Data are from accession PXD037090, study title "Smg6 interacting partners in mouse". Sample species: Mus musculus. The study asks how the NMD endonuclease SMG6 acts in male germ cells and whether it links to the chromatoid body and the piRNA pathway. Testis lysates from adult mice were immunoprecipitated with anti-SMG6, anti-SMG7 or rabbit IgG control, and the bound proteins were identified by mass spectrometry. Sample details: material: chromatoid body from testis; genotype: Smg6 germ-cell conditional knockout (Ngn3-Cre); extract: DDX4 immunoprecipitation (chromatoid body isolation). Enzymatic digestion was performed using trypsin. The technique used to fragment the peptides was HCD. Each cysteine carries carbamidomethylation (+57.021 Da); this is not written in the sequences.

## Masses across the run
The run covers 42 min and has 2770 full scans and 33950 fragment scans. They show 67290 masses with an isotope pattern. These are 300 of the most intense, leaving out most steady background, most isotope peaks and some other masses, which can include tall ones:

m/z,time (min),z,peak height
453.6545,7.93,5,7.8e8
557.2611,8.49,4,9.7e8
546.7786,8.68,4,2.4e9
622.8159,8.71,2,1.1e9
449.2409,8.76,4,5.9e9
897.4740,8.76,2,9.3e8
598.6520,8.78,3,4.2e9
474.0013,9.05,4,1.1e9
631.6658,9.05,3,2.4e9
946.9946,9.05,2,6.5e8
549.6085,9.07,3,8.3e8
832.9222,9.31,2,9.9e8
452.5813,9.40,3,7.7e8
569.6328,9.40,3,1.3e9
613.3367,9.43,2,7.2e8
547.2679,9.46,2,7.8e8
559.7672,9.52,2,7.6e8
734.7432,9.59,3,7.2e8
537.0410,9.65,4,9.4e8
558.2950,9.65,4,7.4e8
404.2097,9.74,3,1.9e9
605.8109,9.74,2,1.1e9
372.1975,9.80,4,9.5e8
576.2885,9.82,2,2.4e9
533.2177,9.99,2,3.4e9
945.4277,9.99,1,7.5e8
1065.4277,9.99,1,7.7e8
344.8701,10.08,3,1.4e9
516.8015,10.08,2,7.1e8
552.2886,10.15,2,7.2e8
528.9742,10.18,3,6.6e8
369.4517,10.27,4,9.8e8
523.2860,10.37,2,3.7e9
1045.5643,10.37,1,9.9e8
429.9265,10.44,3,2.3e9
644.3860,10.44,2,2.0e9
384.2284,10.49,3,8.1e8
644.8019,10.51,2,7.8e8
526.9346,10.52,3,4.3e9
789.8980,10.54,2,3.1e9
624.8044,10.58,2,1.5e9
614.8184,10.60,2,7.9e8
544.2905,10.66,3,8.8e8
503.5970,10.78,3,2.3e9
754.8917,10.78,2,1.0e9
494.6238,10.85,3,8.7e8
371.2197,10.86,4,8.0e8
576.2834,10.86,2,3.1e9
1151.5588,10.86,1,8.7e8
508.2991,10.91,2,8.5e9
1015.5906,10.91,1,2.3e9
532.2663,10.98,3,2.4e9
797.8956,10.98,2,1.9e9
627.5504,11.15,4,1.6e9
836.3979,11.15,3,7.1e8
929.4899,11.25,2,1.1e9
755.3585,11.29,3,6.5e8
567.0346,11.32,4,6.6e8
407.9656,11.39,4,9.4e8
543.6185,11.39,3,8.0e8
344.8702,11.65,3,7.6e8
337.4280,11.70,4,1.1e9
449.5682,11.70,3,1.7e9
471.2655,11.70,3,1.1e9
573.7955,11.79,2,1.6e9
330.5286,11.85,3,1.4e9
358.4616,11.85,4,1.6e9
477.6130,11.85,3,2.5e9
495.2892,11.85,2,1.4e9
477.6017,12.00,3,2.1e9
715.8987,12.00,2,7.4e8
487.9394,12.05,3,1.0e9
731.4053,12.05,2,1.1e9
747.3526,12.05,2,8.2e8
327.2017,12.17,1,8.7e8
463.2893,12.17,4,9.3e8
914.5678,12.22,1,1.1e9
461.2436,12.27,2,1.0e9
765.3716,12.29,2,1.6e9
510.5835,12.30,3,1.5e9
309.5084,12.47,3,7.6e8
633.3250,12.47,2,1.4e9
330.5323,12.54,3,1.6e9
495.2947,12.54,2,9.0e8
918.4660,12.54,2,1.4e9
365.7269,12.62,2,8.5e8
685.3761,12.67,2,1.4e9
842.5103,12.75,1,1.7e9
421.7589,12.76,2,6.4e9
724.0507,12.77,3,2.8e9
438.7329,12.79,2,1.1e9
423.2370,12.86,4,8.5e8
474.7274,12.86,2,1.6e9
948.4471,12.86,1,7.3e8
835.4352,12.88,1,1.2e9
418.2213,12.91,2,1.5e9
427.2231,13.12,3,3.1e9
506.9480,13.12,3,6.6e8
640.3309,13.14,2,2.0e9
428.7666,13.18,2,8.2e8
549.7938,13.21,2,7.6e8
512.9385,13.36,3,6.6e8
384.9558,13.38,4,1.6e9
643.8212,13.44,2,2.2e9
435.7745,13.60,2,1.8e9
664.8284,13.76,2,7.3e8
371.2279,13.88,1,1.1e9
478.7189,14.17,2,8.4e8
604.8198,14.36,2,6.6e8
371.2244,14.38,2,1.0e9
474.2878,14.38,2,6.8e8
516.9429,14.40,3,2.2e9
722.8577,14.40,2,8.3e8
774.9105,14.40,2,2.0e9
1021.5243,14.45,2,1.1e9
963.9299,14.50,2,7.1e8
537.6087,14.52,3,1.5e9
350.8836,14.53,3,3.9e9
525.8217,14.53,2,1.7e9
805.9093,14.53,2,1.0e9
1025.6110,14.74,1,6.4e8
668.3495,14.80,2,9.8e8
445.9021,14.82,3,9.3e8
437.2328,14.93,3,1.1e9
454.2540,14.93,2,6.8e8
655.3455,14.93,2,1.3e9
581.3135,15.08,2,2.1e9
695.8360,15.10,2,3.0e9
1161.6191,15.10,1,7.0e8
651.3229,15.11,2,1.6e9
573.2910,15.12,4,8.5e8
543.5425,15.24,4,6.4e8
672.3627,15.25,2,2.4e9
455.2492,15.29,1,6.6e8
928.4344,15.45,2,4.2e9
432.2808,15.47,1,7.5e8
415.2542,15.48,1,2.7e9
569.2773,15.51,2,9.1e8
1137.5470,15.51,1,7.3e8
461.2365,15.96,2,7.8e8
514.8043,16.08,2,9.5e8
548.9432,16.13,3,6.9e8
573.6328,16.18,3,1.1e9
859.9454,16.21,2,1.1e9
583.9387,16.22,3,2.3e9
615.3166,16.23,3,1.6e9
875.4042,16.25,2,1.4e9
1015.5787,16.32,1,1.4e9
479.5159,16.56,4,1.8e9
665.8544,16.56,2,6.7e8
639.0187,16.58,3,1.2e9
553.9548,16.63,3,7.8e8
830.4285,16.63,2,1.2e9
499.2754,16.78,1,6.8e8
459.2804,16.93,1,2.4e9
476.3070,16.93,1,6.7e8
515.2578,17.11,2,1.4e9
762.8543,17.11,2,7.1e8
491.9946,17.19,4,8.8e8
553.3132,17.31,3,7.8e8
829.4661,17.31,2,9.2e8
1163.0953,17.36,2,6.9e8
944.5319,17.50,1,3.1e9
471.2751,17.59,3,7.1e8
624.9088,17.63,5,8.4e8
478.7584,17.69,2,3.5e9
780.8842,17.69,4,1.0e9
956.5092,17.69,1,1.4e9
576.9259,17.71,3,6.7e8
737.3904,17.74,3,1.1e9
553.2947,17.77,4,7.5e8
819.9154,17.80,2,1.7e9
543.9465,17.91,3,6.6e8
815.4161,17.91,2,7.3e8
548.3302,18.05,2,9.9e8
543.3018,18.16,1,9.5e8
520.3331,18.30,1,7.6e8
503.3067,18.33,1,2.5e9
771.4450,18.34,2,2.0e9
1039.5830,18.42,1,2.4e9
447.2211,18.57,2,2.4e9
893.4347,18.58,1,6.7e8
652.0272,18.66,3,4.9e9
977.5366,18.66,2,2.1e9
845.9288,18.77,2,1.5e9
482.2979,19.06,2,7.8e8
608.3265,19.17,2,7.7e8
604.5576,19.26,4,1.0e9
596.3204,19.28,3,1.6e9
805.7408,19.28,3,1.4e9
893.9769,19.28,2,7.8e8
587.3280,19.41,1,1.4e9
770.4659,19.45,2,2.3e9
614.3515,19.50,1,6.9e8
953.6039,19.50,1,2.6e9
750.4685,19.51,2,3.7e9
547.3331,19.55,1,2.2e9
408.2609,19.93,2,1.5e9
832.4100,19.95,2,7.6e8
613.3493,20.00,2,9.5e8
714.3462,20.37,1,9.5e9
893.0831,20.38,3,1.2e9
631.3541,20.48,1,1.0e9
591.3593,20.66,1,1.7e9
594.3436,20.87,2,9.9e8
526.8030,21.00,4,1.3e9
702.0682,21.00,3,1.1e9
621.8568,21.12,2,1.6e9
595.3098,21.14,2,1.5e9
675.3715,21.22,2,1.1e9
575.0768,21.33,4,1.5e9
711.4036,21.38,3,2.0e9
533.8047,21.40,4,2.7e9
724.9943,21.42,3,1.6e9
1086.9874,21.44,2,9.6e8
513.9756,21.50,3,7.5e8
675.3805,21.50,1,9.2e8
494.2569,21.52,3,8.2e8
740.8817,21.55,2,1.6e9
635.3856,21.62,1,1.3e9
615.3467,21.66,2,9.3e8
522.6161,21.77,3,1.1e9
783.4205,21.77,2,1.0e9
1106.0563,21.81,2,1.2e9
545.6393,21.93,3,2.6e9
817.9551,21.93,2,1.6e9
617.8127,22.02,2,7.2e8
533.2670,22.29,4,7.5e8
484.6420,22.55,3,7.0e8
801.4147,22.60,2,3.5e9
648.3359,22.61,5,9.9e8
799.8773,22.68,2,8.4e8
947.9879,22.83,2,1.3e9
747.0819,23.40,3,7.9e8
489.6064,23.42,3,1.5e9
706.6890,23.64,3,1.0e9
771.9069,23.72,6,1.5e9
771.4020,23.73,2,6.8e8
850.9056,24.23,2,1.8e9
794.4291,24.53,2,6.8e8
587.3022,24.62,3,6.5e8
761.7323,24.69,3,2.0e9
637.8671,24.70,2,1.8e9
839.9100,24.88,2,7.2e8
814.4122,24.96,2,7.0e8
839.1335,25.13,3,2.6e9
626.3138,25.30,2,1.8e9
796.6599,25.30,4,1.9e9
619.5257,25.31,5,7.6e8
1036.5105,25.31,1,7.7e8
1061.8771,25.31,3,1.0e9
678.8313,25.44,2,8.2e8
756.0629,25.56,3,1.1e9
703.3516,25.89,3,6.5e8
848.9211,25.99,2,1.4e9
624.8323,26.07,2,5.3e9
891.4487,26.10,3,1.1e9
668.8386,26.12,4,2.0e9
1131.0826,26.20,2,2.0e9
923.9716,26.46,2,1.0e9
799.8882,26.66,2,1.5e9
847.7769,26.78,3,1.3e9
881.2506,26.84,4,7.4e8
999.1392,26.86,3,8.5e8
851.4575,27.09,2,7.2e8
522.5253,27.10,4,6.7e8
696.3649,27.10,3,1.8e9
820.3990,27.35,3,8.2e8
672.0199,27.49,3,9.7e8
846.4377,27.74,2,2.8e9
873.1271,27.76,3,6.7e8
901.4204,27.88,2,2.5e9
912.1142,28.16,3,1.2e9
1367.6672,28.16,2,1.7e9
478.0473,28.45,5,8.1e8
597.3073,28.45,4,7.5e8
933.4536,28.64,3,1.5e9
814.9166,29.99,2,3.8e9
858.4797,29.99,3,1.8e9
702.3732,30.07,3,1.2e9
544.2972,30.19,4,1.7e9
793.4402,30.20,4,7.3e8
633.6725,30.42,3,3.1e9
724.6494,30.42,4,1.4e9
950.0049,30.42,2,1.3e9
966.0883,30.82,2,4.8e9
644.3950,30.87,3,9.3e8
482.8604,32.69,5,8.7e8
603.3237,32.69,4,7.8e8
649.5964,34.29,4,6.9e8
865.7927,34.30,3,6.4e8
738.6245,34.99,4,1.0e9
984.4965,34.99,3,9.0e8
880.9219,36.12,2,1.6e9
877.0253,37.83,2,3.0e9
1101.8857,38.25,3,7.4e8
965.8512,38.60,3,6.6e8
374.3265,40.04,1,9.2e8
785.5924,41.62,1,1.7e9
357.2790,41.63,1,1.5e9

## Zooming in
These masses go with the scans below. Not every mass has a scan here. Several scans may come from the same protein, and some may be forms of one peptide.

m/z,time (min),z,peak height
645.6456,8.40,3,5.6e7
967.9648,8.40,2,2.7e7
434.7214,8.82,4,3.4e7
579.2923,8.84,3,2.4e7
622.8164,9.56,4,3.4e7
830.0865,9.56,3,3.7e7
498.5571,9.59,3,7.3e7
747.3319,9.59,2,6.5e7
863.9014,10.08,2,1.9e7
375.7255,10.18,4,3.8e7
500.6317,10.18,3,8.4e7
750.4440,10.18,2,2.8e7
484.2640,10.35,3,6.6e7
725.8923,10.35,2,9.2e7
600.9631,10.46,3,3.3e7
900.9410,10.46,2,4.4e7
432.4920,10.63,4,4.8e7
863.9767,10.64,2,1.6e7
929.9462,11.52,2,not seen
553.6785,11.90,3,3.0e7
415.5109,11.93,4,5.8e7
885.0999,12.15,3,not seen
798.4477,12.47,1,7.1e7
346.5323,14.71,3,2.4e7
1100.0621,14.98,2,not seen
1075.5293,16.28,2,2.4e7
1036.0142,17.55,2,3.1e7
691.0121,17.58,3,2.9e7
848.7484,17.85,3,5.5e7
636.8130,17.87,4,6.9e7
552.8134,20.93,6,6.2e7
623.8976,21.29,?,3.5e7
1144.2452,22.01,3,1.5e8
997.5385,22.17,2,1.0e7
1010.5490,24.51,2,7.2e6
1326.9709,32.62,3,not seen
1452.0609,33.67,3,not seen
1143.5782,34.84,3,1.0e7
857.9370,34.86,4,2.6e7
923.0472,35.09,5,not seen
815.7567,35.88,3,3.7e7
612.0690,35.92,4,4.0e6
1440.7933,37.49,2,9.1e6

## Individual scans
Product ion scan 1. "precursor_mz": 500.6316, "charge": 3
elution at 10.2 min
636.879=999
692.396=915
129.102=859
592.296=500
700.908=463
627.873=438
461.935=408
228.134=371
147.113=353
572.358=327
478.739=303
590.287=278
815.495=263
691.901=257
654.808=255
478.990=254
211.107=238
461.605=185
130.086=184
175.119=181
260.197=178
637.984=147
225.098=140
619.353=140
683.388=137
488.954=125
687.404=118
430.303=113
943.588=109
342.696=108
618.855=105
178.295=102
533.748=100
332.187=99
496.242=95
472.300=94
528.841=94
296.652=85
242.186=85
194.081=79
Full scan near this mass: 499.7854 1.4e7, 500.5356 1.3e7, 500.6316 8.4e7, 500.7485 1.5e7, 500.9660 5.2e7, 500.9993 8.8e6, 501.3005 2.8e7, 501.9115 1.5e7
Fragment matches: 129.102 = y1-H2O, 130.086 = y1-NH3, 147.113 = y1, 211.107 = b2-NH3, 228.134 = b2, 242.186 = y2-H2O, 260.197 = y2, 430.303 = y4, 472.300 = y8 2+, 528.841 = y9 2+, 572.358 = y10 2+, 627.873 = y11-H2O 2+, 636.879 = y11 2+, 687.404 = y6, 691.901 = y12-H2O 2+, 692.396 = y12-NH3 2+, 700.908 = y12 2+, 815.495 = y7, 943.588 = y8
Hits:
1. VQESLKKQEGLLK (0.99)
Protein: Programmed cell death 6-interacting protein (Pdcd6ip, Q9WU78)

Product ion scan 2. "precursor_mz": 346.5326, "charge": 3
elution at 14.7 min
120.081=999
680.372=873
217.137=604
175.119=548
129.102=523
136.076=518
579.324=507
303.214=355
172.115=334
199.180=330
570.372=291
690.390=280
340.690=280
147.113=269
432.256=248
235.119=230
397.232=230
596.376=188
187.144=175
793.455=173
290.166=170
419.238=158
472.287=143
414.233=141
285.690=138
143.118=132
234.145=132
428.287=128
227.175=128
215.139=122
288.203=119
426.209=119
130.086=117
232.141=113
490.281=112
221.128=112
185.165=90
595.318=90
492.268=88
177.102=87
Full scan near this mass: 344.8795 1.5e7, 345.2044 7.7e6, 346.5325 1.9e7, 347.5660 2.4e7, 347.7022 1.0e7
Fragment matches: 120.081 = immonium F, 175.119 = y1, 187.144 = internal LT-CO, 199.180 = internal IL-CO, 215.139 = internal LT, 217.137 = a2, 227.175 = internal IL, 290.166 = y4 2+, 303.214 = y2, 340.690 = y5 2+, 397.232 = y6 2+, 432.256 = y3, 579.324 = y4, 680.372 = y5, 793.455 = y6
Hits:
1. MILTFEKR (0.99)
Protein: Beta-catenin-like protein 1 (Ctnnbl1, Q9CWL8)

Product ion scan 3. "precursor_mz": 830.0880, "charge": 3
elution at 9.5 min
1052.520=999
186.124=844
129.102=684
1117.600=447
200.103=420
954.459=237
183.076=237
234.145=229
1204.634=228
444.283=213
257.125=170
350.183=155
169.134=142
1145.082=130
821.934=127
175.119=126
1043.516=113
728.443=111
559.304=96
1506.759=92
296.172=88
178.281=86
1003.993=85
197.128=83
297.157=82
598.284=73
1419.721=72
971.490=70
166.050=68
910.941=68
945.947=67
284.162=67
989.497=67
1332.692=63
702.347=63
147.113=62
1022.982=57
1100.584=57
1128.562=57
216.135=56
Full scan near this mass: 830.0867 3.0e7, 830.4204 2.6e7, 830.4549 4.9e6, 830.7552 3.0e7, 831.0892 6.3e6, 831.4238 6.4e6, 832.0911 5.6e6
Fragment matches: 129.102 = y1-H2O, 147.113 = y1, 169.134 = internal PV-CO, 183.076 = b2-NH3, 186.124 = internal GK, 197.128 = internal PV, 200.103 = b2, 216.135 = y2-H2O, 234.145 = y2, 257.125 = b3, 284.162 = internal PVS, 444.283 = y4, 559.304 = y9 2+, 598.284 = internal PVSGQE, 728.443 = y6, 910.941 = y16 2+, 945.947 = y17-NH3 2+, 954.459 = y17 2+, 1003.993 = y18 2+, 1022.982 = b19 2+, 1043.516 = y19-H2O 2+, 1052.520 = y19 2+, 1100.584 = y9-NH3, 1117.600 = y9, 1145.082 = y21 2+, 1204.634 = y10, 1332.692 = y11, 1419.721 = y12, 1506.759 = y13
Hits:
1. AQGKPVSGQESSQSPYERQPLSK (0.99)
Protein: Protein transport protein Sec31A (Sec31a, Q3UPL0)

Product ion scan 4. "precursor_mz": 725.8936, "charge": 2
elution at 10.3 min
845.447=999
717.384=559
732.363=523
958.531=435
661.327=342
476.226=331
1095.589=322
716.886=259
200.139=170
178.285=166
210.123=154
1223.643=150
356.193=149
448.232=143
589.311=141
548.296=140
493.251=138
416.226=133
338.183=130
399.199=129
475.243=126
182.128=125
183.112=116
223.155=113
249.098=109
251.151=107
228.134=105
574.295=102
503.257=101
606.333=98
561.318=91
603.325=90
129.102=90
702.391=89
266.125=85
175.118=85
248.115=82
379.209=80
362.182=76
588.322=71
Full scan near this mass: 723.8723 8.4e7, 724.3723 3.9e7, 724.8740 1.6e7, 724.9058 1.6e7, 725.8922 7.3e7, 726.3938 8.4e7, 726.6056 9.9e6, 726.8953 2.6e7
Fragment matches: 175.118 = y1, 200.139 = a2, 210.123 = b2-H2O, 223.155 = internal HI-CO, 228.134 = b2, 251.151 = internal HI, 266.125 = internal QH, 338.183 = b3-H2O, 356.193 = b3, 379.209 = internal QHI, 399.199 = y4-NH3, 416.226 = y4, 475.243 = b4-H2O, 476.226 = b4-NH3, 493.251 = b4, 503.257 = y5, 548.296 = y11 2+, 574.295 = y6, 588.322 = b5-H2O, 589.311 = b5-NH3, 603.325 = y12-H2O 2+, 606.333 = b5, 661.327 = y7, 702.391 = b6-NH3, 716.886 = precursor-H2O 2+, 717.384 = precursor-NH3 2+, 732.363 = y8, 845.447 = y9, 958.531 = y10, 1095.589 = y11, 1223.643 = y12
Hits:
1. QVQHILASASPSGR (0.99)
Protein: Protein transport protein Sec31A (Sec31a, Q3UPL0)

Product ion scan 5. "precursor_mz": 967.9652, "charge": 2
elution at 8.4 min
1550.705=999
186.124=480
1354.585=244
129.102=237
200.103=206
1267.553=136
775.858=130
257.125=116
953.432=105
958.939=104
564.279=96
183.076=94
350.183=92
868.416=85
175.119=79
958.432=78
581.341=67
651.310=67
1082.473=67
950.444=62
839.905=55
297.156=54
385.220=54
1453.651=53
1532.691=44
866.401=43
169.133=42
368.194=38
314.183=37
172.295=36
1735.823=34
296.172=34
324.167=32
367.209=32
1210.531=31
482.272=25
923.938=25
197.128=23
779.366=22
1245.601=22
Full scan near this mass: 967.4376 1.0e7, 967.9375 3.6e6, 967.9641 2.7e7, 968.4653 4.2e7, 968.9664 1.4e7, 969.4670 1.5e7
Compared with scan 3, the neutral mass is about 553.33 Da lighter. Recurring here: that scan's b2 and b3. Shifted by that mass: that scan's y6 to 175.119 (y1 here), y9 to 564.279 (y4 here), y10 to 651.310 (y5 here), y11 to 779.366 (y6 here), y12 to 866.401 (y7 here).
Fragment matches: 169.133 = internal PV-CO, 175.119 = y1, 183.076 = b2-NH3, 186.124 = internal GK, 197.128 = internal PV, 200.103 = b2, 257.125 = b3, 314.183 = internal QGK, 367.209 = b4-H2O, 368.194 = b4-NH3, 385.220 = b4, 482.272 = b5, 564.279 = y4, 581.341 = b6, 651.310 = y5, 775.858 = y14 2+, 779.366 = y6, 839.905 = y15 2+, 866.401 = y7, 868.416 = y16 2+, 923.938 = y17-NH3 2+, 953.432 = y8, 1082.473 = y9, 1210.531 = y10, 1267.553 = y11, 1354.585 = y12, 1453.651 = y13, 1532.691 = y14-H2O, 1550.705 = y14, 1735.823 = y16
Hits:
1. AQGKPVSGQESSQSPYER (0.99)
Protein: Protein transport protein Sec31A (Sec31a, Q3UPL0)

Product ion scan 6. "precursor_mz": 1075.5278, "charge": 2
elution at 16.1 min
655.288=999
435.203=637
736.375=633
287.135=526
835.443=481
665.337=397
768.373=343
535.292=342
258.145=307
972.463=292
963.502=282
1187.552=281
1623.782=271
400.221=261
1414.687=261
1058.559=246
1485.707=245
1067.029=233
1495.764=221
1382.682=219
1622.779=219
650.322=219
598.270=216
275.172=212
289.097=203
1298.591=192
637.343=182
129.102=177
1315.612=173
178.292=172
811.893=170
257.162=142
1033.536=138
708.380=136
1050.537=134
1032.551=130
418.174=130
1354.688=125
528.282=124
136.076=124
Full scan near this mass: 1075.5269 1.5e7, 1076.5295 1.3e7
Fragment matches: 129.102 = y1-H2O, 136.076 = immonium Y, 257.162 = y2-H2O, 258.145 = y2-NH3, 275.172 = y2, 287.135 = b3, 289.097 = internal CQ, 400.221 = b4, 418.174 = y3-NH3, 435.203 = y3, 528.282 = b5, 598.270 = y4, 637.343 = a6, 655.288 = y5, 665.337 = b6, 708.380 = a7, 736.375 = b7, 768.373 = y6, 811.893 = y14 2+, 835.443 = b8, 963.502 = b9, 972.463 = y8, 1050.537 = b10, 1187.552 = y10, 1298.591 = y11-NH3, 1315.612 = y11, 1354.688 = a13, 1382.682 = b13, 1414.687 = y12, 1485.707 = y13, 1495.764 = b14, 1622.779 = y14, 1623.782 = y14 13C
Hits:
1. SAQLQHAVQSQGFIGYCQK (0.99)
Protein: Protein transport protein Sec31A (Sec31a, Q3UPL0)

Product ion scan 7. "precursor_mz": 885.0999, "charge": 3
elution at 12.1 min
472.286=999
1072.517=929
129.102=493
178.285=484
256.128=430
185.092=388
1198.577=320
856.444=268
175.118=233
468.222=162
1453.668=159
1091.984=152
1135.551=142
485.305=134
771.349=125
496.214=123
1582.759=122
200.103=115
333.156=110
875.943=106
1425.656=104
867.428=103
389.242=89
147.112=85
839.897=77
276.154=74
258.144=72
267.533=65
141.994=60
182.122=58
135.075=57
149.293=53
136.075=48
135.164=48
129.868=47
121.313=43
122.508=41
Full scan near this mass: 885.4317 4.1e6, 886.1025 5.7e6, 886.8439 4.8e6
Fragment matches: 175.118 = y1, 185.092 = b2, 200.103 = internal AQ, 256.128 = b3, 472.286 = y4, 1072.517 = y10, 1135.551 = y22 2+, 1453.668 = b15
Hits:
1. [Acetyl]-AAAQPESRDGAAQSAKPASETDPLSR (0.90)
Protein: E3 ubiquitin-protein ligase RNF114 (Rnf114, Q9ET26)

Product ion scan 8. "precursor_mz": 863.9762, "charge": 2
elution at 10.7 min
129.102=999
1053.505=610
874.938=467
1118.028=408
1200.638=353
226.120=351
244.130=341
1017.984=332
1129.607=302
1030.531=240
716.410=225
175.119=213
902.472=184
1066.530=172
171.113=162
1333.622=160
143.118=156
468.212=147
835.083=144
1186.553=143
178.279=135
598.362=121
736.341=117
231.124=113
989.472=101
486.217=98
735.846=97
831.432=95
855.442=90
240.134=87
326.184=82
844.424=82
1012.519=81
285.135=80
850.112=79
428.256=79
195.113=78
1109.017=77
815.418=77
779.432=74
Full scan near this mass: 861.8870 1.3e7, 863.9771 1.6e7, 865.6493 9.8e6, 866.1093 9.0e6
Fragment matches: 143.118 = a2, 171.113 = b2, 175.119 = y1, 428.256 = internal LDKA, 598.362 = b6, 716.410 = y6, 831.432 = y7, 902.472 = y8, 1012.519 = y9-H2O, 1030.531 = y9, 1129.607 = y10, 1200.638 = y11
Hits:
1. AVLDKAVQADGQVKER (0.99)
Protein: Programmed cell death 6-interacting protein (Pdcd6ip, Q9WU78)

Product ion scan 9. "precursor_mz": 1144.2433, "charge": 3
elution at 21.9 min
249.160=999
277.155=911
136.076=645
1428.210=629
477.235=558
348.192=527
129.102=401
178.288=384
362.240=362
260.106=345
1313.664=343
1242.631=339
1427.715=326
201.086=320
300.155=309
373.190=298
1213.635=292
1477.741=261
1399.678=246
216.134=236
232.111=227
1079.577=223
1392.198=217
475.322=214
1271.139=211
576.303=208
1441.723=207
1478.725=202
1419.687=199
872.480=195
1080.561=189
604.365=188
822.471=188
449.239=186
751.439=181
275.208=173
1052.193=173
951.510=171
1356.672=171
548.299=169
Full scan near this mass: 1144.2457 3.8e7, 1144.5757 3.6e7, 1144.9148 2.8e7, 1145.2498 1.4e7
Fragment matches: 232.111 = a2, 260.106 = b2, 373.190 = b3, 872.480 = y8, 1478.725 = b28 2+
Hits:
1. CVLIFGVPSRVPKDEQGSAADSEDSPTIEAVR picked at isotope +1 (0.45)
Protein: Delta-aminolevulinic acid dehydratase (Alad, P10518), if the peptide is right

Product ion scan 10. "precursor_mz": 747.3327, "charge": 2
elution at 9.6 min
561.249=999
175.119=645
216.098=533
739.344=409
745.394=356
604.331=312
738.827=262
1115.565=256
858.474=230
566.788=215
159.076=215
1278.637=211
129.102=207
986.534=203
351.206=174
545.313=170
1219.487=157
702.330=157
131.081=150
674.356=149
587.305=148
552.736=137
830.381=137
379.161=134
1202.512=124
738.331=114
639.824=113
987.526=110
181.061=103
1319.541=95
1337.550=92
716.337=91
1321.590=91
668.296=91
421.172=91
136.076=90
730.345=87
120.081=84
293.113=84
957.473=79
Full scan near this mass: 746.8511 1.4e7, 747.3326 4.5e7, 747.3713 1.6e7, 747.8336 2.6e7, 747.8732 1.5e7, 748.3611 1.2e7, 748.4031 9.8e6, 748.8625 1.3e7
Fragment matches: 131.081 = a2, 159.076 = b2, 175.119 = y1, 552.736 = y8-NH3 2+, 561.249 = y8 2+, 587.305 = y4-NH3, 604.331 = y4, 668.296 = y10 2+, 702.330 = y5-NH3, 738.331 = precursor-H2O 2+, 1219.487 = y9-NH3, 1319.541 = b11
Hits:
1. SAVDNCQDSWRR (0.90)
Protein: 6-phosphogluconate dehydrogenase, decarboxylating (Pgd, Q9DCD0)

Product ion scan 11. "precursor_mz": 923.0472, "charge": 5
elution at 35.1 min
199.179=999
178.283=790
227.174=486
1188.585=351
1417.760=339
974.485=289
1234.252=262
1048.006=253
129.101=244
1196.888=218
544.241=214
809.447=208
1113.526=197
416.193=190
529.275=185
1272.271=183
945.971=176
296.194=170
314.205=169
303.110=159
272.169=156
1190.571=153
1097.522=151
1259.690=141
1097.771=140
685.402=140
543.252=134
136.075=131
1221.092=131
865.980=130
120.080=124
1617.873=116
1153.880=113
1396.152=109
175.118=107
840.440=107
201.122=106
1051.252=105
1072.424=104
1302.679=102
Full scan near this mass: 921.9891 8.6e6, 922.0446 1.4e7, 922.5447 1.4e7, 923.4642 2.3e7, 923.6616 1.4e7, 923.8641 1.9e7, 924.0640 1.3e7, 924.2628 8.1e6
Fragment matches: no ion series assigned
Hits: unassigned

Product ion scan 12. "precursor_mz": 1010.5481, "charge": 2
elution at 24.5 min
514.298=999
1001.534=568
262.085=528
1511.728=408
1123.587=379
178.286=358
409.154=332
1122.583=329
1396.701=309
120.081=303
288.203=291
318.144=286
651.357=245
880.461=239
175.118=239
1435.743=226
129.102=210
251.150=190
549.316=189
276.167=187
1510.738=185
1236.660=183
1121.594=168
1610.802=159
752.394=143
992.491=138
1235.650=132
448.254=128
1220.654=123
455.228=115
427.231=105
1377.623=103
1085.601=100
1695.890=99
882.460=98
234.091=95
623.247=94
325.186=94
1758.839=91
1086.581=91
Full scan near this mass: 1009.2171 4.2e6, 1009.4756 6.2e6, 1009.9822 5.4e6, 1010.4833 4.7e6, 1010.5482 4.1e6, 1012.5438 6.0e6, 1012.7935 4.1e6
Fragment matches: 120.081 = immonium F, 175.118 = y1, 325.186 = b3, 455.228 = b4-NH3, 549.316 = y4, 882.460 = b8-NH3, 1001.534 = precursor-H2O 2+, 1121.594 = y9, 1220.654 = y10, 1435.743 = y12, 1695.890 = y14
Hits:
1. QPVFISQVVTEKDFLNR (0.90)
Protein: Protein transport protein Sec31A (Sec31a, Q3UPL0)
Probably mixed in: TCFVDCLIEQTHPEIR/2 at m/z 1009.48, with 262.085 = b2, 288.203 = y2, 409.154 = b3, 514.298 = y4, 623.247 = b5, 651.357 = y5, 880.461 = y7, 1122.583 = y9, 1510.738 = y12

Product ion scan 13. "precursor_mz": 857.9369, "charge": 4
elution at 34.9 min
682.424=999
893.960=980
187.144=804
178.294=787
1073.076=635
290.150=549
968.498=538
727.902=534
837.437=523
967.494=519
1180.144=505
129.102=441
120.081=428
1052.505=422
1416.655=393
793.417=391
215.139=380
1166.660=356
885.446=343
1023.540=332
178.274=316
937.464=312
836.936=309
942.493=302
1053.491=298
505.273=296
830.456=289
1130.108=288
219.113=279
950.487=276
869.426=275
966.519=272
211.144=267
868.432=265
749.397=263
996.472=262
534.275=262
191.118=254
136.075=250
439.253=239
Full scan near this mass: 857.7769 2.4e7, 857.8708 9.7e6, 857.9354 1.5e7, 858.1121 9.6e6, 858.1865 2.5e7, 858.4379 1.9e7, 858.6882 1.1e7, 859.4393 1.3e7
Fragment matches: 120.081 = immonium F, 136.075 = immonium Y, 191.118 = a2, 219.113 = b2, 290.150 = b3, 534.275 = b5, 682.424 = y6, 727.902 = y14 2+, 793.417 = y15 2+, 836.936 = y16 2+, 837.437 = y16 2+ 13C, 885.446 = y17-NH3 2+, 893.960 = y17 2+, 1416.655 = b12
Hits:
1. AFAMIAYKFEEDIINSMSNSPATSKPPVTLR (0.90)
Protein: Poly(rC)-binding protein 3 (Pcbp3, P57722)

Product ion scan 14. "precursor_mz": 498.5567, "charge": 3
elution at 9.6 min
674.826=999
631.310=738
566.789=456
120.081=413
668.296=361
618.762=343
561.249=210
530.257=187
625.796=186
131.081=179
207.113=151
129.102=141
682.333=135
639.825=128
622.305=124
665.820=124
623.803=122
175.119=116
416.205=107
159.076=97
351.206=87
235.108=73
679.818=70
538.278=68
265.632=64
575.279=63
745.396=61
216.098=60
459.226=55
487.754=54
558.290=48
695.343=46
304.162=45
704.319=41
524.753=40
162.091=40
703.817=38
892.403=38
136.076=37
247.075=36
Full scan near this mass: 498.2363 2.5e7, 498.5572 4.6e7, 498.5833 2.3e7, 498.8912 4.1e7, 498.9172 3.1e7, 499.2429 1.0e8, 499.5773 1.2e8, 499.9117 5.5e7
Same neutral mass as scan 10, in a different charge state and at about the same time. Recurring here: that scan's b2, y1, y8 2+ and y10 2+.
Fragment matches: 131.081 = a2, 159.076 = b2, 175.119 = y1, 561.249 = y8 2+, 618.762 = y9 2+, 668.296 = y10 2+, 703.817 = y11 2+, 704.319 = y11 2+ 13C
Hits:
1. SAVDNCQDSWRR (0.90)
Protein: 6-phosphogluconate dehydrogenase, decarboxylating (Pgd, Q9DCD0)

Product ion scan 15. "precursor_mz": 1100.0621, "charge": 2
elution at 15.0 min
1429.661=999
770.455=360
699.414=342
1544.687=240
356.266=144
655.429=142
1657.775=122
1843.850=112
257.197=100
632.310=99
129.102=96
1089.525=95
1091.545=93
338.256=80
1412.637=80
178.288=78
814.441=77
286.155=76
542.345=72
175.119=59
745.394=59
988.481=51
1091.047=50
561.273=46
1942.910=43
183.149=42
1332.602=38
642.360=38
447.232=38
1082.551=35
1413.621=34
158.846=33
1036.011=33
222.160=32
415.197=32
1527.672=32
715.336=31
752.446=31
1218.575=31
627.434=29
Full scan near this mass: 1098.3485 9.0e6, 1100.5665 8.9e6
Fragment matches: 175.119 = y1, 257.197 = b2, 286.155 = internal VW, 338.256 = b3-H2O, 356.266 = b3, 415.197 = internal WLD, 447.232 = y4, 542.345 = b4, 561.273 = y5, 627.434 = a5, 632.310 = y6, 655.429 = b5, 715.336 = y13 2+, 745.394 = y7, 752.446 = b6-H2O, 770.455 = b6, 988.481 = y9, 1036.011 = y18 2+, 1089.525 = y10, 1091.047 = precursor-H2O 2+, 1091.545 = precursor-NH3 2+, 1218.575 = y11, 1332.602 = y12, 1412.637 = y13-NH3, 1429.661 = y13, 1527.672 = y14-NH3, 1544.687 = y14, 1657.775 = y15, 1843.850 = y16, 1942.910 = y17
Hits:
1. KKVWLDPNETNEIANANSR (0.99)
Protein: Large ribosomal subunit protein eL19 (Rpl19, P84099)

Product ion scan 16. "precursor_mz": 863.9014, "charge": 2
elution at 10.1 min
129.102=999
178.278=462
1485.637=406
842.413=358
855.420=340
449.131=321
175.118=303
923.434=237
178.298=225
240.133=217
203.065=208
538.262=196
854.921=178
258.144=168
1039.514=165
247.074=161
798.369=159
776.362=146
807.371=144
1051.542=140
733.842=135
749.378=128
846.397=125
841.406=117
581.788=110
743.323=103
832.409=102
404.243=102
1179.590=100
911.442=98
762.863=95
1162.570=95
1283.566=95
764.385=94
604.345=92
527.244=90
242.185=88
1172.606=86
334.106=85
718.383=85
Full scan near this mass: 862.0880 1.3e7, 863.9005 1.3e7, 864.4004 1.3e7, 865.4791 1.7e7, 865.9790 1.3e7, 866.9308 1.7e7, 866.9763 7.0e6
Fragment matches: 129.102 = y1-H2O, 203.065 = b2, 258.144 = y2-H2O, 334.106 = b3, 404.243 = y3, 449.131 = b4, 581.788 = y9-NH3 2+, 762.863 = y12 2+, 776.362 = y6, 923.434 = y7, 1051.542 = y8, 1162.570 = y9-NH3, 1179.590 = y9
Hits:
1. SDMDVQKFNEEKEK (0.99)
Protein: Predicted gene 28919 (Gm28919, A0A087WP35)

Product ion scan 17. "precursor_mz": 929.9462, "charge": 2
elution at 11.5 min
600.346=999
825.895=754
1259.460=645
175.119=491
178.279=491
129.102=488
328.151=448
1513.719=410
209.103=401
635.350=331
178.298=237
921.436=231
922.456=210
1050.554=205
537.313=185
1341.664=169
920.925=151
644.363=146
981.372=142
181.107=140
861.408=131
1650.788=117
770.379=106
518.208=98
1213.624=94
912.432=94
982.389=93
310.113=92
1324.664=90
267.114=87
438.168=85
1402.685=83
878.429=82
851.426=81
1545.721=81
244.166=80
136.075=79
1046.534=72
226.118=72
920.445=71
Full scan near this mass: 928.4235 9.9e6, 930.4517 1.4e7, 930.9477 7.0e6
Fragment matches: 136.075 = immonium Y, 175.119 = y1, 181.107 = a2, 209.103 = b2, 310.113 = internal HGD, 328.151 = b3-H2O, 518.208 = b5, 635.350 = y5, 825.895 = y14 2+, 851.426 = y7, 861.408 = y15 2+, 920.925 = precursor-H2O 2+, 921.436 = precursor-NH3 2+, 922.456 = y8, 1050.554 = y9, 1213.624 = y10, 1324.664 = y11-NH3, 1341.664 = y11, 1513.719 = y13, 1650.788 = y14
Hits:
1. HAHGDQYKATDFVVDR (0.99)
Protein: Isocitrate dehydrogenase [NADP], mitochondrial (Idh2, P54071)

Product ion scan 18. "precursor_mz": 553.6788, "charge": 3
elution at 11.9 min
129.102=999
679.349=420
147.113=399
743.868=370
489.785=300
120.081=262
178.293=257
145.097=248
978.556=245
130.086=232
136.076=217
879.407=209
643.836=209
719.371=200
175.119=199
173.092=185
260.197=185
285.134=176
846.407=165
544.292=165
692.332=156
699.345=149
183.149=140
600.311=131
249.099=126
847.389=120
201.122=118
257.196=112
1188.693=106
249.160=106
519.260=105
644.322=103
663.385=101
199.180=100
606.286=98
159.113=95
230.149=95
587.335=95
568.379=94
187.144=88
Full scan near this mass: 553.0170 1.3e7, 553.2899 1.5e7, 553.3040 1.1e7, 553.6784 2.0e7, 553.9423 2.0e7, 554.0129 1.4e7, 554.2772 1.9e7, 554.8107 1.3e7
Fragment matches: 129.102 = y1-H2O, 130.086 = y1-NH3, 147.113 = y1, 187.144 = y3 2+, 260.197 = y2, 489.785 = y8 2+, 568.379 = b5, 587.335 = b10 2+, 606.286 = internal PEEHL, 719.371 = internal PEEHLI, 978.556 = y8, 1188.693 = y10
Hits:
1. ITKKPIPEEHLILK (0.99)
Protein: Protein transport protein Sec31A (Sec31a, Q3UPL0)

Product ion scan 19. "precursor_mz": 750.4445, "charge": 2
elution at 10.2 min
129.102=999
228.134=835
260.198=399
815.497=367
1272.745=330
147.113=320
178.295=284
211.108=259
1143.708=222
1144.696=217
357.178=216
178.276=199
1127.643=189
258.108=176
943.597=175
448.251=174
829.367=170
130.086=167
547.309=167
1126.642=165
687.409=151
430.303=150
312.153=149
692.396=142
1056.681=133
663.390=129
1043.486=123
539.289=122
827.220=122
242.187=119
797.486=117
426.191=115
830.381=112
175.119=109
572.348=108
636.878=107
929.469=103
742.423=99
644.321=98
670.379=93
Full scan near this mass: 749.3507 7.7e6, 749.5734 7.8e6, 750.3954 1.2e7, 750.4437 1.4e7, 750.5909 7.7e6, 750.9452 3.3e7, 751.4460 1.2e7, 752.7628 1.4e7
Same neutral mass as scan 1, at another charge and at about the same time. Recurring here: scan 1's b2, y1, y2, y4, y6, y7, y8 and y11 2+.
Fragment matches: 129.102 = y1-H2O, 130.086 = y1-NH3, 147.113 = y1, 211.108 = b2-NH3, 228.134 = b2, 242.187 = y2-H2O, 258.108 = internal QE, 260.198 = y2, 357.178 = b3, 426.191 = b4-H2O, 430.303 = y4, 539.289 = b5-H2O, 636.878 = y11 2+, 670.379 = y6-NH3, 687.409 = y6, 692.396 = y12-NH3 2+, 797.486 = y7-H2O, 815.497 = y7, 943.597 = y8, 1056.681 = y9, 1143.708 = y10, 1272.745 = y11
Hits:
1. VQESLKKQEGLLK (0.99)
Protein: Programmed cell death 6-interacting protein (Pdcd6ip, Q9WU78)

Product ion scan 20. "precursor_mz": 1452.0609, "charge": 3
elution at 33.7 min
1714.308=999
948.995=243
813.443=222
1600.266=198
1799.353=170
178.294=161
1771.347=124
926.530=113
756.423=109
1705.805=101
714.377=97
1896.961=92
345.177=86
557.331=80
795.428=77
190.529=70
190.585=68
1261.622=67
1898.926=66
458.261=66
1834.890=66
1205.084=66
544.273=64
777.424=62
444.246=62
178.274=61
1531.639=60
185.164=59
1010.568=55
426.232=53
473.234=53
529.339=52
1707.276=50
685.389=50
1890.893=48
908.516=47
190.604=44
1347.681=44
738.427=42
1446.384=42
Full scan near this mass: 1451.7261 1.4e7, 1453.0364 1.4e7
Fragment matches: 185.164 = a2, 345.177 = internal STGV, 458.261 = b5, 557.331 = b6, 685.389 = b7, 738.427 = b8-H2O, 756.423 = b8, 795.428 = b9-H2O, 813.443 = b9, 908.516 = b10-H2O, 926.530 = b10, 948.995 = y16 2+, 1010.568 = y9, 1205.084 = y20 2+, 1261.622 = y21 2+, 1347.681 = y23 2+, 1600.266 = y27 2+, 1705.805 = y29-NH3 2+, 1714.308 = y29 2+, 1799.353 = y31 2+, 1834.890 = y32 2+, 1896.961 = y16, 1898.926 = y33 2+
Hits:
1. VISTGVQAGIPMPCFTTALSFYDGYRHEMLPANLIQAQR picked at isotope +1 (0.90)
Protein: 6-phosphogluconate dehydrogenase, decarboxylating (Pgd, Q9DCD0)

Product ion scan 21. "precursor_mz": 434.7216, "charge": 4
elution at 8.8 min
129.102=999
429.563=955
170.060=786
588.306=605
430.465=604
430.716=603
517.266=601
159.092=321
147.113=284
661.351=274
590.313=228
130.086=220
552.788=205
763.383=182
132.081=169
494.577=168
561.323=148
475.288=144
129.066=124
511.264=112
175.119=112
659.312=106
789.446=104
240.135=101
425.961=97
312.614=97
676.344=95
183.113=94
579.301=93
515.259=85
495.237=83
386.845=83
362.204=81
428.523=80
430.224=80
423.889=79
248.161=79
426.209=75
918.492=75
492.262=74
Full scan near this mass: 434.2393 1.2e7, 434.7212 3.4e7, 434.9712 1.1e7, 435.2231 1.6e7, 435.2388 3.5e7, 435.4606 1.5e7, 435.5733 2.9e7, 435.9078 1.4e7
Fragment matches: 129.102 = y1-H2O, 130.086 = y1-NH3, 147.113 = y1, 159.092 = immonium W, 430.224 = precursor-H2O 4+, 430.465 = precursor-NH3 4+, 430.716 = precursor-NH3 4+ 13C, 517.266 = y15 3+, 561.323 = y5, 676.344 = y6, 763.383 = y7
Hits:
1. WGSRPSSSKSDTALEK (0.90)
Protein: Centrosomal protein of 55 kDa (Cep55, Q8BT07)

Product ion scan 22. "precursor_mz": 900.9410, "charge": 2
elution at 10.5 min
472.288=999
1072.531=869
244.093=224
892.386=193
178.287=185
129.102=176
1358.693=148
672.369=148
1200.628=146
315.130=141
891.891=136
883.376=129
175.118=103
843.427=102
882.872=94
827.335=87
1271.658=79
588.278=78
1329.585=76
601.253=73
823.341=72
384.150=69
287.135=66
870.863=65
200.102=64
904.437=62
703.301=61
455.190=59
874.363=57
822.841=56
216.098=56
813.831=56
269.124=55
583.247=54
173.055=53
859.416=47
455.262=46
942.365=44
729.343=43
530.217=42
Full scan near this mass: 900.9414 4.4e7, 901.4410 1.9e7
Against scan 7, this peptide measures about 852.41 Da lighter. The peaks in common include that scan's y1, y4 and y10. Shifted by that mass: that scan's b15 to 601.253 (b7 here).
Fragment matches: 173.055 = b2, 175.118 = y1, 200.102 = internal AQ, 216.098 = a3, 244.093 = b3, 287.135 = a4, 315.130 = b4, 455.262 = y4-NH3, 472.288 = y4, 530.217 = b6, 583.247 = b7-H2O, 601.253 = b7, 729.343 = b8, 843.427 = y17 2+, 904.437 = y8, 1072.531 = y10, 1200.628 = y11, 1271.658 = y12, 1329.585 = b14, 1358.693 = y13
Hits:
1. DGAAQSAKPASETDPLSR (0.99)
Protein: E3 ubiquitin-protein ligase RNF114 (Rnf114, Q9ET26)

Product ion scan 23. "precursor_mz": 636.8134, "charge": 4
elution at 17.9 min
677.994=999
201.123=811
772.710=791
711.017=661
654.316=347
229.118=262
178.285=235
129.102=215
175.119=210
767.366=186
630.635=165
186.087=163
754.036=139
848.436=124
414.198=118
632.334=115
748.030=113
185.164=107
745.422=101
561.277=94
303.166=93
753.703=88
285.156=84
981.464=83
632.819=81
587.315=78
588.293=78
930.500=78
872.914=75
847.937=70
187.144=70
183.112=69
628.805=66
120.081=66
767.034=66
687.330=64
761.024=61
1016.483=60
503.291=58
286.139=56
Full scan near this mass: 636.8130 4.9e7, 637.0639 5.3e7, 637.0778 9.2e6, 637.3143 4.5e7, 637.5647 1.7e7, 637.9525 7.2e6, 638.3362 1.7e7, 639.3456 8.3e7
Fragment matches: 175.119 = y1, 186.087 = internal GQ, 201.123 = a2, 229.118 = b2, 285.156 = internal GQV, 286.139 = b3, 414.198 = b4, 630.635 = y16 3+, 654.316 = y17 3+, 677.994 = y18 3+, 711.017 = y19 3+, 753.703 = y20 3+, 754.036 = y20 3+ 13C, 772.710 = y21 3+, 872.914 = y15-NH3 2+, 1016.483 = y18 2+
Hits:
1. DLGQVAAQEAEREGATEETVRER (0.90)
Protein: Methylthioribose-1-phosphate isomerase (Mri1, Q9CQT1)

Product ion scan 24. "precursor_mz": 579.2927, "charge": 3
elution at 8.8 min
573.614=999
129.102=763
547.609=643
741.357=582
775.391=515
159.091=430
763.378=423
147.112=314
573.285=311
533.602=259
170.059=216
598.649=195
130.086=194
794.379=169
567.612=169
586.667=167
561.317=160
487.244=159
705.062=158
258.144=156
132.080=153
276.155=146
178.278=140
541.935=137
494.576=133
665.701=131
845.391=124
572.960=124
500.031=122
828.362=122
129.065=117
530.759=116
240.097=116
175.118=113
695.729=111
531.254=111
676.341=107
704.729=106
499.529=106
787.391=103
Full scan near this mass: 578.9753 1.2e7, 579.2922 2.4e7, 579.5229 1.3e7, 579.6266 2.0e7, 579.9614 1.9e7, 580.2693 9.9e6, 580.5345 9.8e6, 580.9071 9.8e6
Same neutral mass as scan 21, in a different charge state and at about the same time. The peaks in common include scan 21's y1, y5, y6 and y7.
Fragment matches: 129.102 = y1-H2O, 130.086 = y1-NH3, 147.112 = y1, 159.091 = immonium W, 258.144 = y2-H2O, 276.155 = y2, 487.244 = b4, 530.759 = b10 2+, 561.317 = y5, 573.285 = precursor-H2O 3+, 573.614 = precursor-NH3 3+, 676.341 = y6, 763.378 = y7, 775.391 = y15 2+, 828.362 = b8-NH3, 845.391 = b8
Hits:
1. WGSRPSSSKSDTALEK (0.99)
Protein: Centrosomal protein of 55 kDa (Cep55, Q8BT07)

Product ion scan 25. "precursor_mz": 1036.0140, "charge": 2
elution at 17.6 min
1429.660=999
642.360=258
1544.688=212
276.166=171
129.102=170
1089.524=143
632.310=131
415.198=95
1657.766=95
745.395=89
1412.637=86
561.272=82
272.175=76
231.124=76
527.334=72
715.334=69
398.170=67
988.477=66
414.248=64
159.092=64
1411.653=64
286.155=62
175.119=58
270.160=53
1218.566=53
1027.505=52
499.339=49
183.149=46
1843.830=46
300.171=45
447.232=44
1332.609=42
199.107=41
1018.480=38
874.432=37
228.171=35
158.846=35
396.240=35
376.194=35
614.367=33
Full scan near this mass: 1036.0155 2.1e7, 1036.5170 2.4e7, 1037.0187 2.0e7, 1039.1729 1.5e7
Compared with scan 15, the neutral mass is about 128.10 Da lighter. Recurring here: scan 15's y10, y11, y12, y13, y13 2+, y14, y15 and y16. Moved by the same mass: that scan's b3 to 228.171 (b2 here), b4 to 414.248 (b3 here), b5 to 527.334 (b4 here), b6 to 642.360 (b5 here).
Fragment matches: 159.092 = immonium W, 175.119 = y1, 228.171 = b2, 272.175 = internal WL-CO, 286.155 = internal VW, 300.171 = internal WL, 376.194 = y3, 396.240 = b3-H2O, 414.248 = b3, 415.198 = internal WLD, 447.232 = y4, 499.339 = a4, 527.334 = b4, 561.272 = y5, 614.367 = a5, 632.310 = y6, 642.360 = b5, 715.334 = y13 2+, 745.395 = y7, 874.432 = y8, 988.477 = y9, 1027.505 = precursor-NH3 2+, 1089.524 = y10, 1218.566 = y11, 1332.609 = y12, 1411.653 = y13-H2O, 1412.637 = y13-NH3, 1429.660 = y13, 1544.688 = y14, 1657.766 = y15, 1843.830 = y16
Hits:
1. KVWLDPNETNEIANANSR (0.99)
Protein: Large ribosomal subunit protein eL19 (Rpl19, P84099)

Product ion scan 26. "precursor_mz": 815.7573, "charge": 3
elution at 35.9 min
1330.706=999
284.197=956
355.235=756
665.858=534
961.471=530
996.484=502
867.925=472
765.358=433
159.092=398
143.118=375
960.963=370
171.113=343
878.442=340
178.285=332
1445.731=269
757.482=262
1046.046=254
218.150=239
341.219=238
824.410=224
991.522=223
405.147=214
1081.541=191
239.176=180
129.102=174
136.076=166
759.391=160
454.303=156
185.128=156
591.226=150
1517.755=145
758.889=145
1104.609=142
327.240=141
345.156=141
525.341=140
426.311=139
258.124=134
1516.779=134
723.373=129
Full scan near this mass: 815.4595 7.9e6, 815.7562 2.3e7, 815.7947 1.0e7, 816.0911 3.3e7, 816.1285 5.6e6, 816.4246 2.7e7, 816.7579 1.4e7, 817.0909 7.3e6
Fragment matches: 129.102 = y1-H2O, 143.118 = a2, 159.092 = immonium W, 171.113 = b2, 185.128 = internal LA, 218.150 = y2, 258.124 = internal AW, 284.197 = b3, 327.240 = a4, 345.156 = internal AWS, 355.235 = b4, 405.147 = internal SMAD, 426.311 = a5, 454.303 = b5, 525.341 = b6, 665.858 = y12 2+, 723.373 = y13 2+, 758.889 = y14 2+, 759.391 = y14 2+ 13C, 765.358 = y7, 824.410 = y15 2+, 867.925 = y16 2+, 878.442 = y8, 960.963 = y17 2+, 961.471 = y17 2+ 13C, 991.522 = y9, 996.484 = y18 2+, 1081.541 = y20 2+, 1104.609 = y10, 1330.706 = y12, 1445.731 = y13, 1516.779 = y14
Hits:
1. GILAVAWSMADPELLLSCGKDAK (0.99)
Protein: Protein transport protein Sec31A (Sec31a, Q3UPL0)

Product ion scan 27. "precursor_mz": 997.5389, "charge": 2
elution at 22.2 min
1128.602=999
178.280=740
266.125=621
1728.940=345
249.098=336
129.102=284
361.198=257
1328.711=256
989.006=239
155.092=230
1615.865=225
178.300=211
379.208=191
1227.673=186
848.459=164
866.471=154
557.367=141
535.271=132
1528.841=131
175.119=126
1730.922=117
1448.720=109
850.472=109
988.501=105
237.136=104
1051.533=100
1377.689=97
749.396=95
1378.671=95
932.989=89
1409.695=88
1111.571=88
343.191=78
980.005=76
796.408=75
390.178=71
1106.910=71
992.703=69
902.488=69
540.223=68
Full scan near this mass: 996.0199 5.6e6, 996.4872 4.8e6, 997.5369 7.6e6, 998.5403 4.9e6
Fragment matches: 175.119 = y1, 249.098 = b2-NH3, 266.125 = b2, 361.198 = b3-H2O, 379.208 = b3, 535.271 = b5-H2O, 749.396 = b7-H2O, 848.459 = b8-H2O, 866.471 = b8, 902.488 = y8, 989.006 = precursor-NH3 2+, 1111.571 = y10-NH3, 1128.602 = y10, 1227.673 = y11, 1328.711 = y12, 1528.841 = y14, 1615.865 = y15, 1728.940 = y16
Hits:
1. HQLSSLTVPELNSLNVSR (0.90)
Protein: Ran-binding protein 9 (Ranbp9, P69566)

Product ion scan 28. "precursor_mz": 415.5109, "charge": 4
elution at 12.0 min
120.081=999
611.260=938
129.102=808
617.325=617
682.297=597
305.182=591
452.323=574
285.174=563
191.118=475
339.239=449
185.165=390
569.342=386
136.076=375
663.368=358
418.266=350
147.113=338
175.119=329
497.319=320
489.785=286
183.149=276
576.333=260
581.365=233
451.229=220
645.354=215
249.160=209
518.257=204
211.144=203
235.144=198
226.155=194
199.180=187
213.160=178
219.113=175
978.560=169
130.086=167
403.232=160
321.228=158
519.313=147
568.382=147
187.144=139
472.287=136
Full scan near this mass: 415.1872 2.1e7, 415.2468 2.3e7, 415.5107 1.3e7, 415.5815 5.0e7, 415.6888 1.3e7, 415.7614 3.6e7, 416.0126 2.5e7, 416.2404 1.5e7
Same neutral mass as scan 18, at another charge and at about the same time. The peaks in common include that scan's b5, y1, y3 2+, y8 and y8 2+.
Fragment matches: 129.102 = y1-H2O, 130.086 = y1-NH3, 147.113 = y1, 187.144 = y3 2+, 489.785 = y8 2+, 568.382 = b5, 978.560 = y8
Hits:
1. ITKKPIPEEHLILK (0.90)
Protein: Protein transport protein Sec31A (Sec31a, Q3UPL0)

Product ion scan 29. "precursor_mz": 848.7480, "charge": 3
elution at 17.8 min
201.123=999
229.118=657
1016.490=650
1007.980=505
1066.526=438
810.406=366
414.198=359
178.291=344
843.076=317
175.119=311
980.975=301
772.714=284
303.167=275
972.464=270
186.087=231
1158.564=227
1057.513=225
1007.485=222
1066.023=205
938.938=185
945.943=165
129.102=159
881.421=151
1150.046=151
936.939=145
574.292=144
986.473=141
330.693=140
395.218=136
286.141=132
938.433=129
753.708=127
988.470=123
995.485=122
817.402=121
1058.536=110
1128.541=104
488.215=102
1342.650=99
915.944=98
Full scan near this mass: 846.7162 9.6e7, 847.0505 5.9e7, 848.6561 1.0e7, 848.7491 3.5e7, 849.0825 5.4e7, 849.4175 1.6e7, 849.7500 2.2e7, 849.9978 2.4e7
The same neutral mass as scan 23, in a different charge state and at about the same time. The peaks in common include scan 23's b2, b3, b4, y1, y18 2+, y20 3+ and y21 3+.
Fragment matches: 175.119 = y1, 186.087 = internal GQ, 201.123 = a2, 229.118 = b2, 286.141 = b3, 330.693 = y5 2+, 395.218 = y6 2+, 414.198 = b4, 574.292 = y10 2+, 753.708 = y20 3+, 772.714 = y21 3+, 810.406 = y22 3+, 843.076 = precursor-NH3 3+, 881.421 = y15 2+, 936.939 = y16-NH3 2+, 972.464 = y17-NH3 2+, 980.975 = y17 2+, 1007.485 = y18-H2O 2+, 1007.980 = y18-NH3 2+, 1016.490 = y18 2+, 1057.513 = y19-NH3 2+, 1066.023 = y19 2+, 1066.526 = y19 2+ 13C, 1150.046 = y21-NH3 2+, 1158.564 = y21 2+
Hits:
1. DLGQVAAQEAEREGATEETVRER (0.90)
Protein: Methylthioribose-1-phosphate isomerase (Mri1, Q9CQT1)

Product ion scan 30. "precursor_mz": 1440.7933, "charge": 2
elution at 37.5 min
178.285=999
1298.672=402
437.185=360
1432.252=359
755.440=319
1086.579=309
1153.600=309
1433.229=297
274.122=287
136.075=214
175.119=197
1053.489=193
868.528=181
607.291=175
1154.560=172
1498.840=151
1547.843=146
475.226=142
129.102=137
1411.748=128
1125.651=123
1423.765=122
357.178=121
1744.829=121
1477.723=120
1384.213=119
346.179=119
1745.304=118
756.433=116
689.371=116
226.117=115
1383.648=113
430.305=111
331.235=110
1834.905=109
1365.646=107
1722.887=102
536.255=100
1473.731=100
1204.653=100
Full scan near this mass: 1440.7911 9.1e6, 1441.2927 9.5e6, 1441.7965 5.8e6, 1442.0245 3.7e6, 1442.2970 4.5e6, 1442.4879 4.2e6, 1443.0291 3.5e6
Fragment matches: 175.119 = y1, 357.178 = b4-H2O, 755.440 = y6, 868.528 = y7, 1125.651 = y9, 1383.648 = b14-H2O, 1432.252 = precursor-NH3 2+
Hits:
1. STSVVEQGGIQTVDQLIKELPELLQR (0.60)
Protein: Programmed cell death 6-interacting protein (Pdcd6ip, Q9WU78), if the peptide is right
Probably mixed in: LCYVALDFEQEMATAASSSSLEKSYELPDGQVITIGNER/3 at m/z 1441.36, with 274.122 = b2, 437.185 = b3, 475.226 = y4, 536.255 = b4, 607.291 = b5, 1298.672 = y12, 1411.748 = y13

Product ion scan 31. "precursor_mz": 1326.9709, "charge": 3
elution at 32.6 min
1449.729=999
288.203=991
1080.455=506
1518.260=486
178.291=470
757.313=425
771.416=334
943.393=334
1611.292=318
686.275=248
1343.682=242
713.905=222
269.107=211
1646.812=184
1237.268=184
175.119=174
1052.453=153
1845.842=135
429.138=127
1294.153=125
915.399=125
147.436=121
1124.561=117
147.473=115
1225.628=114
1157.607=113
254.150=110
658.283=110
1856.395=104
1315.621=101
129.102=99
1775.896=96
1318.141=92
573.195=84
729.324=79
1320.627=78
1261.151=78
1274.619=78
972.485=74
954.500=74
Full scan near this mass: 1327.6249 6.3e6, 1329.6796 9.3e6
Fragment matches: 175.119 = y1, 269.107 = b2, 288.203 = y2, 429.138 = b3, 573.195 = b5, 658.283 = a6, 686.275 = b6, 713.905 = y11 2+, 757.313 = b7, 771.416 = y12 2+, 915.399 = a8, 943.393 = b8, 972.485 = y16 2+, 1052.453 = a9, 1080.455 = b9, 1157.607 = y9, 1237.268 = y32 3+, 1294.153 = y22 2+, 1320.627 = precursor-H2O 3+, 1343.682 = y23 2+, 1449.729 = y25 2+, 1518.260 = y26 2+, 1611.292 = y27 2+, 1646.812 = y28 2+, 1845.842 = b32 2+
Hits:
1. MHCSGLAWHPDVATQMVLASEDDRLPVIQMWDLR picked at isotope +1 (0.90)
Protein: Protein transport protein Sec31A (Sec31a, Q3UPL0)

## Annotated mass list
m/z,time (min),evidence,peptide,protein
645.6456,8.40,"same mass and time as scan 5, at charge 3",AQGKPVSGQESSQSPYER,Sec31a
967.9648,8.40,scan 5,AQGKPVSGQESSQSPYER,Sec31a
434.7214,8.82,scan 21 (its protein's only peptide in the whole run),WGSRPSSSKSDTALEK,Cep55 (rests on one peptide)
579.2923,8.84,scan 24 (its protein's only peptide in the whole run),WGSRPSSSKSDTALEK,Cep55 (rests on one peptide)
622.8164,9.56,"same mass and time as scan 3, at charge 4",AQGKPVSGQESSQSPYERQPLSK,Sec31a
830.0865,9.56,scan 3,AQGKPVSGQESSQSPYERQPLSK,Sec31a
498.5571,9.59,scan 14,SAVDNCQDSWRR,Pgd
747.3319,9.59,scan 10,SAVDNCQDSWRR,Pgd
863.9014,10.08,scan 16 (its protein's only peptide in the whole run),SDMDVQKFNEEKEK,Predicted gene 28919 (A0A087WP35) (rests on one peptide)
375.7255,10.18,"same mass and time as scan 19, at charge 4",VQESLKKQEGLLK,Pdcd6ip
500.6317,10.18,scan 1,VQESLKKQEGLLK,Pdcd6ip
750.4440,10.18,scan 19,VQESLKKQEGLLK,Pdcd6ip
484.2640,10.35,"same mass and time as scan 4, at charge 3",QVQHILASASPSGR,Sec31a
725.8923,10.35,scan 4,QVQHILASASPSGR,Sec31a
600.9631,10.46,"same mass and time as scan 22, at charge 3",DGAAQSAKPASETDPLSR,Rnf114
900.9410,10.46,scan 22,DGAAQSAKPASETDPLSR,Rnf114
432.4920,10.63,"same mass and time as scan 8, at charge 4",AVLDKAVQADGQVKER,Pdcd6ip
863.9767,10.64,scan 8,AVLDKAVQADGQVKER,Pdcd6ip
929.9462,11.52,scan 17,HAHGDQYKATDFVVDR,Idh2
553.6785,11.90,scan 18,ITKKPIPEEHLILK,Sec31a
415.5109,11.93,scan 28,ITKKPIPEEHLILK,Sec31a
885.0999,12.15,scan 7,[Acetyl]-AAAQPESRDGAAQSAKPASETDPLSR,Rnf114
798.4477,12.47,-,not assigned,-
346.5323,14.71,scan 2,MILTFEKR,Ctnnbl1
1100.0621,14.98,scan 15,KKVWLDPNETNEIANANSR,Rpl19
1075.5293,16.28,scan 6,SAQLQHAVQSQGFIGYCQK,Sec31a
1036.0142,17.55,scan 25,KVWLDPNETNEIANANSR,Rpl19
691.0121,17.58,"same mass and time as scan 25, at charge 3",KVWLDPNETNEIANANSR,Rpl19
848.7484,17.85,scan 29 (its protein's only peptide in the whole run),DLGQVAAQEAEREGATEETVRER,Mri1 (rests on one peptide)
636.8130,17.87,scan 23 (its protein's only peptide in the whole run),DLGQVAAQEAEREGATEETVRER,Mri1 (rests on one peptide)
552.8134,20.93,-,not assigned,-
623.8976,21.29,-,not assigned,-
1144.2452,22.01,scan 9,CVLIFGVPSRVPKDEQGSAADSEDSPTIEAVR picked at isotope +1 (only a guess),"Alad, if the peptide is right"
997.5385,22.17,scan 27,HQLSSLTVPELNSLNVSR,Ranbp9
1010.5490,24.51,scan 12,QPVFISQVVTEKDFLNR,Sec31a
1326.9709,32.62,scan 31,MHCSGLAWHPDVATQMVLASEDDRLPVIQMWDLR picked at isotope +1,Sec31a
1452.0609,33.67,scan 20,VISTGVQAGIPMPCFTTALSFYDGYRHEMLPANLIQAQR picked at isotope +1,Pgd
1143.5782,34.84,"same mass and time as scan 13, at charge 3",AFAMIAYKFEEDIINSMSNSPATSKPPVTLR,Pcbp3
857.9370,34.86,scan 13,AFAMIAYKFEEDIINSMSNSPATSKPPVTLR,Pcbp3
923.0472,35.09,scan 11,not assigned,-
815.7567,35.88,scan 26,GILAVAWSMADPELLLSCGKDAK,Sec31a
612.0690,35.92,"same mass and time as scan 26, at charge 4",GILAVAWSMADPELLLSCGKDAK,Sec31a
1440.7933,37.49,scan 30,STSVVEQGGIQTVDQLIKELPELLQR (uncertain),"Pdcd6ip, if the peptide is right"

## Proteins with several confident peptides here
- Scans 1, 8 and 19: 2 peptides of Programmed cell death 6-interacting protein (Pdcd6ip, Q9WU78). These scans cover residues 497-512 and 615-627 of its 869 residues. Scan 30 may belong here too.
- Scans 3, 4, 5, 6, 12, 18, 26, 28 and 31: 8 peptides of Protein transport protein Sec31A (Sec31a, Q3UPL0). These scans cover residues 179-192, 214-247, 262-284, 424-459, 788-810 and 1117-1130 of its 1230 residues.
- Scans 7 and 22: 2 peptides of E3 ubiquitin-protein ligase RNF114 (Rnf114, Q9ET26). These scans cover residues 2-27 of its 229 residues.
- Scans 10, 14 and 20: 2 peptides of 6-phosphogluconate dehydrogenase, decarboxylating (Pgd, Q9DCD0). These scans cover residues 397-447 of its 483 residues.
- Scans 15 and 25: 2 peptides of Large ribosomal subunit protein eL19 (Rpl19, P84099). These scans cover residues 20-38 of its 196 residues.